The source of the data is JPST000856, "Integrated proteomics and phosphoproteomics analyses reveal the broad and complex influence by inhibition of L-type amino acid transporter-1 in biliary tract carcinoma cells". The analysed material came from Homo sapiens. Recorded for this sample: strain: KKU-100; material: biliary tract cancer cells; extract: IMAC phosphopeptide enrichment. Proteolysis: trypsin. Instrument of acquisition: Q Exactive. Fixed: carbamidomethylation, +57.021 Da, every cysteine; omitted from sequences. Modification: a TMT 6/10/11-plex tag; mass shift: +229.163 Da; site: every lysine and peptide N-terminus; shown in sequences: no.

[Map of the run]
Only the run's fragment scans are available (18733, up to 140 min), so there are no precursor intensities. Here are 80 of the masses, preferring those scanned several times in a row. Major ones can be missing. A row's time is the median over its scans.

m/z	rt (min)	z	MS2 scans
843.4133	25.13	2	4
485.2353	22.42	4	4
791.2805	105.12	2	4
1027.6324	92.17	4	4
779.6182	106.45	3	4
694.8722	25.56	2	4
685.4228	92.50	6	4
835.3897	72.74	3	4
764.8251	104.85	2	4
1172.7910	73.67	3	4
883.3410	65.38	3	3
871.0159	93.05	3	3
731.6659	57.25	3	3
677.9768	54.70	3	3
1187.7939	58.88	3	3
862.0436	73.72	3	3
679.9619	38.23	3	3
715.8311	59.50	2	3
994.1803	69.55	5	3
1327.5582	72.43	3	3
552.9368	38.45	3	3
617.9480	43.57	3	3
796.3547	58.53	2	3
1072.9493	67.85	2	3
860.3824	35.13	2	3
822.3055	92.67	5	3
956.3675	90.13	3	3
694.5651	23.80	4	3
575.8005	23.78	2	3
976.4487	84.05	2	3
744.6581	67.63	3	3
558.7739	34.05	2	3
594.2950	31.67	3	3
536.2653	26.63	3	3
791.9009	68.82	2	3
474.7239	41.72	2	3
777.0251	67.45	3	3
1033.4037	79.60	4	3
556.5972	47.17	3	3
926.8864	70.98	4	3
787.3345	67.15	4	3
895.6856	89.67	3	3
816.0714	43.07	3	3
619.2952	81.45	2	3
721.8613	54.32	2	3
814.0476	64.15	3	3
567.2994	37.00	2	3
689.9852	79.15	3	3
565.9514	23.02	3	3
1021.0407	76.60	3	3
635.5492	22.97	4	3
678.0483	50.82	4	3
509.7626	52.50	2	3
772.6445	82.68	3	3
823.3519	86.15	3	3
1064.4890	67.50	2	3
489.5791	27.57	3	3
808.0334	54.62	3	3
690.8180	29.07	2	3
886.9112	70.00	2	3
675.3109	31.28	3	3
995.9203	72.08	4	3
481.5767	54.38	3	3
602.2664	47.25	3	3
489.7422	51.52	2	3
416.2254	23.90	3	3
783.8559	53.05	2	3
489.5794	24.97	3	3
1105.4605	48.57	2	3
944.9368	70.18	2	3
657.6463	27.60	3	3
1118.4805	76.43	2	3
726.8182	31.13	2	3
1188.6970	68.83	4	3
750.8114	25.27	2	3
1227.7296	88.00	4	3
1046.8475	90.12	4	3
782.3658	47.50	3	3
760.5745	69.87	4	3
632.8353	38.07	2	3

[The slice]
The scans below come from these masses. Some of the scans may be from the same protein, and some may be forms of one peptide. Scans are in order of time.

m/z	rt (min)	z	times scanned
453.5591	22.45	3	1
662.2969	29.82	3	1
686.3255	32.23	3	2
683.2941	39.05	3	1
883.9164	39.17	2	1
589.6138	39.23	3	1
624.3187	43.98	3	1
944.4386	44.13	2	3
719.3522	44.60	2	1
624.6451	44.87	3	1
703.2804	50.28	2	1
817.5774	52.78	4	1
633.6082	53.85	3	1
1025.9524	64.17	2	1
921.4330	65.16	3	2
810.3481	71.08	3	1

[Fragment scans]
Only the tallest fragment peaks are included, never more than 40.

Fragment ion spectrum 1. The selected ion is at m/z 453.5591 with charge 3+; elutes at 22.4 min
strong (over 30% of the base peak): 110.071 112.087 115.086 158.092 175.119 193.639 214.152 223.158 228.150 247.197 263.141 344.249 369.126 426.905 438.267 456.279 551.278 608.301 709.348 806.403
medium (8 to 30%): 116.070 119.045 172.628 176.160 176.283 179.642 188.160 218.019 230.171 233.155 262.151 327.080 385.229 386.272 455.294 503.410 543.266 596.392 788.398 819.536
Labelled peaks: y1 +R 175.12 | y2 +S 262.15 | y5 +STT 551.28 | y6 +G 608.30 | y7 +T 709.35 | y8 +P 806.40 | b1 +R 386.27 | b1²⁺ 193.64 | y1-NH3 158.09 | y8-H2O 788.40 | b2-H3PO4 455.29 | b2-H3PO4²⁺ 228.15 | Imm-R-NH3 112.09 | cleaved tag 230.17
Candidates:
- RS(ph)PTGSTTSR | confident, 99%

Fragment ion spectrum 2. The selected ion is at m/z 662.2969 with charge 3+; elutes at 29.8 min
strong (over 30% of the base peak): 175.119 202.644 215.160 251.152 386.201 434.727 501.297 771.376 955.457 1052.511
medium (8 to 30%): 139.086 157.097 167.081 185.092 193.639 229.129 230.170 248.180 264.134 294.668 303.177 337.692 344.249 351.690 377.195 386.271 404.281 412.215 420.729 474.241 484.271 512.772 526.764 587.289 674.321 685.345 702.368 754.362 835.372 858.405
Labelled peaks: nothing assigned
Candidates: unidentified

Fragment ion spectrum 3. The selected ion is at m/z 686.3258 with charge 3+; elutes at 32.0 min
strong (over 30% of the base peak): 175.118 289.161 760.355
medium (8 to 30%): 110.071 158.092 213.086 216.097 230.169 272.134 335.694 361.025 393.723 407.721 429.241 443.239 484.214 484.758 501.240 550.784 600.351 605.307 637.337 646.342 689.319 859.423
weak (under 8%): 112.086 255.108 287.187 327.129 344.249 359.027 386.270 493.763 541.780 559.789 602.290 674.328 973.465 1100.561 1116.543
Labelled peaks: y1 +R 175.12 | y2 +N 289.16 | y4 +PD 501.24 | y5 +T 602.29 | y6 +S 689.32 | y7 +A 760.36 | y8 +V 859.42 | y9 +N 973.47 | b1 +R 386.27 | y1-NH3 158.09 | y2-NH3 272.13 | y4-NH3 484.21 | b4-H3PO4²⁺ 335.69 | b6-H3PO4²⁺ 407.72 | b7-H3PO4²⁺ 443.24 | b8-H3PO4²⁺ 493.76 | b9-H3PO4 1100.56 | b9-H3PO4²⁺ 550.78 | PD internal 213.09 | QS internal 216.10 | PDN internal 327.13 | Imm-R-NH3 112.09 | cleaved tag 230.17
Candidates:
- RQSS(ph)GSATNVASTPDNR | leaning, 65%
- RQS(ph)SGSATNVASTPDNR | doubtful, 25%
- RQSSGS(ph)ATNVASTPDNR | doubtful, 5%
Too few site-determining ions to place the modification firmly.

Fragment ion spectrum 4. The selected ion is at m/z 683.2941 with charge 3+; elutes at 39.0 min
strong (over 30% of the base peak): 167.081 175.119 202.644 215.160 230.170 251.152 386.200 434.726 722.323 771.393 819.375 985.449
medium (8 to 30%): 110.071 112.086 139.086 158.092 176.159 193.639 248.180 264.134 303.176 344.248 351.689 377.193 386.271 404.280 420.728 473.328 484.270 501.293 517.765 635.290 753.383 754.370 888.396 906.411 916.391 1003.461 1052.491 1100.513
Labelled peaks: y1 +R 175.12 | y2 +Q 303.18 | y5 +SMN 635.29 | y6 +S 722.32 | y7 +P 819.38 | y8 +S 906.41 | y9 +P 1003.46 | y10 +P 1100.51 | b1 +R 386.27 | b1²⁺ 193.64 | y1-NH3 158.09 | y8-H2O 888.40 | y9-H2O 985.45 | Imm-R-NH3 112.09 | cleaved tag 230.17
Candidates:
- RNS(ph)NS(ph)PPSPSSMNQR | fairly confident, 95%

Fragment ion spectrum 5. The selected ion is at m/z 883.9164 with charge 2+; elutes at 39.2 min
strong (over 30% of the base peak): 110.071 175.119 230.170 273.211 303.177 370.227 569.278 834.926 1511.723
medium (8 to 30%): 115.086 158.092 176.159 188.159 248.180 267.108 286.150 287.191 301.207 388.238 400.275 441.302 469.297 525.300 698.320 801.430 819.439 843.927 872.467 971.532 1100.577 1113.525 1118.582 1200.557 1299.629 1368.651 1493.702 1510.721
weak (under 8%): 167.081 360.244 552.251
Labelled peaks: y1 +R 175.12 | y2 +Q 303.18 | y4 +HE 569.28 | y5 +E 698.32 | y10 1113.53 | y11 +S 1200.56 | y12 +V 1299.63 | b1 +A 301.21 | y1-NH3 158.09 | y2-NH3 286.15 | y4-NH3 552.25 | y13-H3PO4 1368.65 | b2-H3PO4 370.23 | b3-H3PO4 469.30 | b7-H3PO4 801.43 | b8-H3PO4 872.47 | b9-H3PO4 971.53 | b10-H3PO4 1100.58 | a1 273.21 | precursor-H3PO4²⁺ 834.93 | EH internal 267.11 | Imm-H 110.07 | cleaved tag 230.17
Candidates:
- AS(ph)VSSSAAVEHEQR | confident, 99%

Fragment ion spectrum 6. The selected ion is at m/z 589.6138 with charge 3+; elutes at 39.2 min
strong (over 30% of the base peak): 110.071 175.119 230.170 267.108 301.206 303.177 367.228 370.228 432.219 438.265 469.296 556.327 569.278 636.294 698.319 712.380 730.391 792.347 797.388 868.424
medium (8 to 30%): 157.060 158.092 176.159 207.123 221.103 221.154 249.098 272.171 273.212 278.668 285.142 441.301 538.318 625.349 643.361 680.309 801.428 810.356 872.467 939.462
The same neutral mass as scan 5, at another charge and at about the same time. The peaks in common include scan 5's b1, y1, y2, y4 and y5.
Labelled peaks: y1 +R 175.12 | y2 +Q 303.18 | y3 +E 432.22 | y4 +H 569.28 | y4²⁺ 285.14 | y5 +E 698.32 | y6 +V 797.39 | y7 +A 868.42 | y8 +A 939.46 | b1 +A 301.21 | y1-NH3 158.09 | y5-H2O 680.31 | b2-H3PO4 370.23 | b3-H3PO4 469.30 | b4-H3PO4 556.33 | b4-H2O 636.29 | b5-H3PO4 643.36 | b6-H3PO4 730.39 | b6-H2O 810.36 | b7-H3PO4 801.43 | b8-H3PO4 872.47 | a1 273.21 | EH-H2O internal 249.10 | EH internal 267.11 | Imm-H 110.07 | cleaved tag 230.17
Candidates:
- AS(ph)VSSSAAVEHEQR | confident, 99%

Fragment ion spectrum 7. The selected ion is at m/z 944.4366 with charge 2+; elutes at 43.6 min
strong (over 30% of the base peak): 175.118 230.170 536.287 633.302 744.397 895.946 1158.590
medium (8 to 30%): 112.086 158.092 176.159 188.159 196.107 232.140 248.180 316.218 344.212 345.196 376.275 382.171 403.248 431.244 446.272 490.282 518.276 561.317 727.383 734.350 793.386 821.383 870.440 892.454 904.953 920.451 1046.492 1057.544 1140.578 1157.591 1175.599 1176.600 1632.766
Labelled peaks: y1 +R 175.12 | y2 +G 232.14 | y4 +TI 446.27 | y7 +PSN 744.40 | b1 +N 344.21 | b2 +S 431.24 | b3 +S 518.28 | y1-NH3 158.09 | y9-H3PO4 870.44 | y12-H3PO4 1157.59 | a1 316.22 | a2 403.25 | a3 490.28 | Imm-R-NH3 112.09 | cleaved tag 230.17 | y12-H3PO4 iso1 1158.59
Candidates:
- NSSNTSVGS(ph)PSNTIGR via the M+1 peak | leaning, 70%
- NSS(ph)N(deam)TSVGSPSNTIGR | doubtful, 10%

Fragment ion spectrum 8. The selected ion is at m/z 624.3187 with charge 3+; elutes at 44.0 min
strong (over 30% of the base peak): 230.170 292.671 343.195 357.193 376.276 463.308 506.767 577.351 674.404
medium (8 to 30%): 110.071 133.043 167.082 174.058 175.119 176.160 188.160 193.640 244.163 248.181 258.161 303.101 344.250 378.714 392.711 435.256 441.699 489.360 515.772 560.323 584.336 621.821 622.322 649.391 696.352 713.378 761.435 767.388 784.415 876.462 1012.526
Labelled peaks: y1 +K 376.28 | y2 +S 463.31 | y3 +N 577.35 | y4 +P 674.40 | y5 +S 761.44 | y6 +D 876.46 | b1²⁺ +R 193.64 | b2²⁺ +E 258.16 | b5²⁺ +S(ph)EA 441.70 | y3-NH3 560.32 | b3-H3PO4 584.34 | b3-H3PO4²⁺ 292.67 | b4-H3PO4 713.38 | b4-H3PO4²⁺ 357.19 | b5-H3PO4 784.42 | b5-H3PO4²⁺ 392.71 | b7-H3PO4 1012.53 | b7-H3PO4²⁺ 506.77 | cleaved tag 230.17
Candidates:
- RES(ph)EALDSPNSK | fairly confident, 90%

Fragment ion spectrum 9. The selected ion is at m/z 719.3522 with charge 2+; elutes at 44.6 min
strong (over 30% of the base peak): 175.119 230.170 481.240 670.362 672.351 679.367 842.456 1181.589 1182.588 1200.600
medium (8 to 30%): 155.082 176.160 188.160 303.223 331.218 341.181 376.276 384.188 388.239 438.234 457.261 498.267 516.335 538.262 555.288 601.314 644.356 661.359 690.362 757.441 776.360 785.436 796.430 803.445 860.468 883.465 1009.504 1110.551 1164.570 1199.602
Labelled peaks: y1 +R 175.12 | y4 +PPE 498.27 | y5 +G 555.29 | y8 +GAL 796.43 | y9 +S 883.47 | b1 +T 331.22 | b2 +G 388.24 | y3-NH3 384.19 | y4-NH3 481.24 | y5-NH3 538.26 | y11-H3PO4 1009.50 | b3-H3PO4 457.26 | b5-H3PO4 601.31 | b6-H3PO4 672.35 | b7-H3PO4 785.44 | b8-H3PO4 842.46 | a1 303.22 | precursor-H3PO4²⁺ 670.36 | GP internal 155.08 | cleaved tag 230.17
Candidates:
- TGS(ph)SGALGPPER | confident, 98%

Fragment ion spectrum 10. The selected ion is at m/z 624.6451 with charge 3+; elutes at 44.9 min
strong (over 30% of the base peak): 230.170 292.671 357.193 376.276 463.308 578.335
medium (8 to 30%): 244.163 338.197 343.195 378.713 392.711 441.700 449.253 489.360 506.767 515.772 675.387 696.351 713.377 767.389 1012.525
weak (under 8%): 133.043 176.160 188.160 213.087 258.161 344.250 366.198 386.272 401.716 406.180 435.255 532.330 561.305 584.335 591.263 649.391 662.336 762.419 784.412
Labelled peaks: y1 +K 376.28 | y2 +S 463.31 | b1 +R 386.27 | b2²⁺ +E 258.16 | b4²⁺ +S(ph)E 406.18 | b5²⁺ +A 441.70 | b3-H3PO4 584.34 | b3-H3PO4²⁺ 292.67 | b4-H3PO4 713.38 | b4-H3PO4²⁺ 357.19 | b5-H3PO4 784.41 | b5-H3PO4²⁺ 392.71 | b6-H3PO4²⁺ 449.25 | b7-H3PO4 1012.53 | b7-H3PO4²⁺ 506.77 | cleaved tag 230.17
Candidates:
- RES(ph)EALDSPNSK via the M+1 peak | leaning, 75%

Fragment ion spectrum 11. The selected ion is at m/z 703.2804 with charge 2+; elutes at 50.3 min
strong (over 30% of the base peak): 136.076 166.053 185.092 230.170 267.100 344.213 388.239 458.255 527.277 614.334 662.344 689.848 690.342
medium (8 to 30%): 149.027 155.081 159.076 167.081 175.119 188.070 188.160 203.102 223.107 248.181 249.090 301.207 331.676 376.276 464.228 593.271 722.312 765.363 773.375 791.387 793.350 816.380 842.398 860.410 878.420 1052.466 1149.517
Labelled peaks: y1 +M(ox) 166.05 | y2 +T 267.10 | b1 +N 344.21 | b2 +N 458.26 | y2-CH4SO 203.10 | y2-H2O 249.09 | b3-H3PO4 527.28 | b4-H3PO4 690.34 | b5-H3PO4 791.39 | b6-H3PO4 878.42 | Imm-Y 136.08 | cleaved tag 230.17
Candidates:
- NNS(ph)YTSYTM(ox) | fairly confident, 90%
- NNSYT(ph)SYTM(ox) | doubtful, 5%
Too few site-determining ions to place the modification firmly.

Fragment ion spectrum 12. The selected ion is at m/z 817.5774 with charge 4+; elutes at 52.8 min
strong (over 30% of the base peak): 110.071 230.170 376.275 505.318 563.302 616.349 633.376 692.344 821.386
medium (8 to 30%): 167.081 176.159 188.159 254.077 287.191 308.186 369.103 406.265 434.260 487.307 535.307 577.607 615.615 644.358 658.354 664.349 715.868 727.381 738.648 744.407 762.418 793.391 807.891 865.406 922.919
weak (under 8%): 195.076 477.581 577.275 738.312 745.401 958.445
Labelled peaks: nothing assigned
Candidates: not identified

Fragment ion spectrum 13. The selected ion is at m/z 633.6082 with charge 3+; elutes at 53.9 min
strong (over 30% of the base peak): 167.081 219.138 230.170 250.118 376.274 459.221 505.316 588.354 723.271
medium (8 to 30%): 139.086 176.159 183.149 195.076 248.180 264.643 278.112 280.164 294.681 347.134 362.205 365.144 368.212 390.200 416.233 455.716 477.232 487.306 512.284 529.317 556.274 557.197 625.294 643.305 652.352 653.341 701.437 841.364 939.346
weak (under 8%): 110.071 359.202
Labelled peaks: y1 +K 376.27 | y2 +E 505.32 | y3 +M(ox) 652.35 | b1 +C 390.20 | b2 +S(ph) 557.20 | y2-H2O 487.31 | y3-CH4SO 588.35 | y4-CH4SO 701.44 | b2-H3PO4 459.22 | b3-H3PO4 556.27 | b4-H3PO4 643.31 | b4-H2O 723.27 | b6-H3PO4 939.35 | a1 362.21 | cleaved tag 230.17
Candidates:
- CS(ph)PSES(ph)PLM(ox)EK | fairly confident, 95%

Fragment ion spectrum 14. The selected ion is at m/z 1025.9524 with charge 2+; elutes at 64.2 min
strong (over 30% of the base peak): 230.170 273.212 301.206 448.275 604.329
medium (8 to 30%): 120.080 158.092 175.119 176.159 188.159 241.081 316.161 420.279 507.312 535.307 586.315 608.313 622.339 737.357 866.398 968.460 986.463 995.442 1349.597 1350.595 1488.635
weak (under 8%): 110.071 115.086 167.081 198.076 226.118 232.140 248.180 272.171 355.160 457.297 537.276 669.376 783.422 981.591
Labelled peaks: y1 +R 175.12 | y2 +G 232.14 | y5 +GFT 537.28 | y6 +A 608.31 | y7 +E 737.36 | y8 +E 866.40 | y9 +E 995.44 | y12 +PQE 1349.60 | b1 +A 301.21 | b2 +F 448.28 | b3 +S 535.31 | y1-NH3 158.09 | y3-NH3 316.16 | b4-H3PO4 604.33 | a1 273.21 | a2 420.28 | a3 507.31 | PQ internal 226.12 | PQE internal 355.16 | Imm-F 120.08 | cleaved tag 230.17 | y12 iso1 1350.60
Candidates:
- AFSS(ph)PQEEEEAGFTGR | confident, 99%

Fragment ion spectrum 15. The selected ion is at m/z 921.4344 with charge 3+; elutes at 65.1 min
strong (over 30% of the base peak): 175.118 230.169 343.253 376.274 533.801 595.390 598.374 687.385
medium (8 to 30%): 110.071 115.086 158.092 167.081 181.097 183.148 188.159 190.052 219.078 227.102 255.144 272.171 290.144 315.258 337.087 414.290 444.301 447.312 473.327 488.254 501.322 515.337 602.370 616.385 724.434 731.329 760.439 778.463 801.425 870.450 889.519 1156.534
Labelled peaks: y1 +R 175.12 | y2 +P 272.17 | y5 +PLL 595.39 | y6 +E 724.43 | y9²⁺ +GER 533.80 | b1 +L 343.25 | b2 +A 414.29 | b3 +S 501.32 | b5 +AD 687.39 | b7 +GG 801.43 | y1-NH3 158.09 | y2-NH3 255.14 | b8-H3PO4 870.45 | a1 315.26 | a3 473.33 | PE internal 227.10 | cleaved tag 230.17
Candidates:
- LASADGGS(ph)PEEEEDGEREPLLPR | fairly confident, 90%

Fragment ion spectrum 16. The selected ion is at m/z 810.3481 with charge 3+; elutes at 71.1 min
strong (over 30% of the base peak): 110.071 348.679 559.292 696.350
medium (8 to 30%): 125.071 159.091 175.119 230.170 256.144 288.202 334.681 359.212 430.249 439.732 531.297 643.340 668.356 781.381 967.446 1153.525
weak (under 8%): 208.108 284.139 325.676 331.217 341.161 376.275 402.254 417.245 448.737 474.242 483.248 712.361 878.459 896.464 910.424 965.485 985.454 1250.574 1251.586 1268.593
Labelled peaks: y1 +R 175.12 | y2 +L 288.20 | y3 +E 417.25 | y5 +PE 643.34 | b1 +E 359.21 | b2 +A 430.25 | b3 +E 559.29 | b4 +H 696.35 | b4²⁺ 348.68 | b6 +LS 896.46 | b6²⁺ 448.74 | y6-H3PO4 712.36 | y9-H3PO4 985.45 | y11-H3PO4 1268.59 | b6-H2O 878.46 | b6-H2O²⁺ 439.73 | b7-H3PO4 965.49 | b7-H3PO4²⁺ 483.25 | a1 331.22 | a2 402.25 | a3 531.30 | a4 668.36 | PW-CO internal 256.14 | PW internal 284.14 | PWG internal 341.16 | Imm-H 110.07 | Imm-W 159.09 | cleaved tag 230.17
Candidates:
- EAEHLSS(ph)PWGESS(ph)PEELR | fairly confident, 90%
- EAEHLSS(ph)PWGES(ph)SPEELR | doubtful, 5%
Too few site-determining ions to place the modification firmly.

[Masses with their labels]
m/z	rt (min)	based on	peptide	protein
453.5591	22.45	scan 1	RS(ph)PTGSTTSR	CLASP1
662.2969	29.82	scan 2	unassigned	-
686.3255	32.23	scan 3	RQSS(ph)GSATNVASTPDNR (site uncertain)	CLASP1
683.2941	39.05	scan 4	RNS(ph)NS(ph)PPSPSSMNQR	IRF2BP2
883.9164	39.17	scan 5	AS(ph)VSSSAAVEHEQR	IRF2BP2
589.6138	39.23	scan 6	AS(ph)VSSSAAVEHEQR	IRF2BP2
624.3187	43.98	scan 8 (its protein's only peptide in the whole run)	RES(ph)EALDSPNSK	ATXN1L (rests on one peptide)
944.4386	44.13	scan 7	NSSNTSVGS(ph)PSNTIGR via the M+1 peak (uncertain)	CLASP1, if the peptide is right
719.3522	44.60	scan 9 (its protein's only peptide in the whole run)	TGS(ph)SGALGPPER	PPP1R12C (rests on one peptide)
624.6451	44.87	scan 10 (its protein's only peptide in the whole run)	RES(ph)EALDSPNSK via the M+1 peak (uncertain)	ATXN1L, if the peptide is right (rests on one peptide)
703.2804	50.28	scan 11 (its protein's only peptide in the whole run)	NNS(ph)YTSYTM(ox) (site uncertain)	SLC20A1 (rests on one peptide)
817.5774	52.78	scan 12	unassigned	-
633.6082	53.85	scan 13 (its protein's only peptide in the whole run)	CS(ph)PSES(ph)PLM(ox)EK	SLC20A1 (rests on one peptide)
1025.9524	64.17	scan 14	AFSS(ph)PQEEEEAGFTGR	ELOA
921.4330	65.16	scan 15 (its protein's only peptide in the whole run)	LASADGGS(ph)PEEEEDGEREPLLPR	PI4K2B (rests on one peptide)
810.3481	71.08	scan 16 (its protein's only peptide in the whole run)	EAEHLSS(ph)PWGESS(ph)PEELR (site uncertain)	WDR59 (rests on one peptide)

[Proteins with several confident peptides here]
- Scans 1 and 3: 2 peptides of CLIP-associating protein 1 (CLASP1, Q7Z460). These scans cover residues 571-580 and 644-660 of its 1538 residues. Scan 7 may belong here too.
- Scans 4, 5 and 6: 2 peptides of Interferon regulatory factor 2-binding protein 2 (IRF2BP2, Q7Z5L9). These scans cover residues 239-252 and 453-467 of its 587 residues.
- Scans 11 and 13: 2 peptides of Sodium-dependent phosphate transporter 1 (SLC20A1, Q8WUM9). These scans cover residues 264-274 and 415-423 of its 679 residues.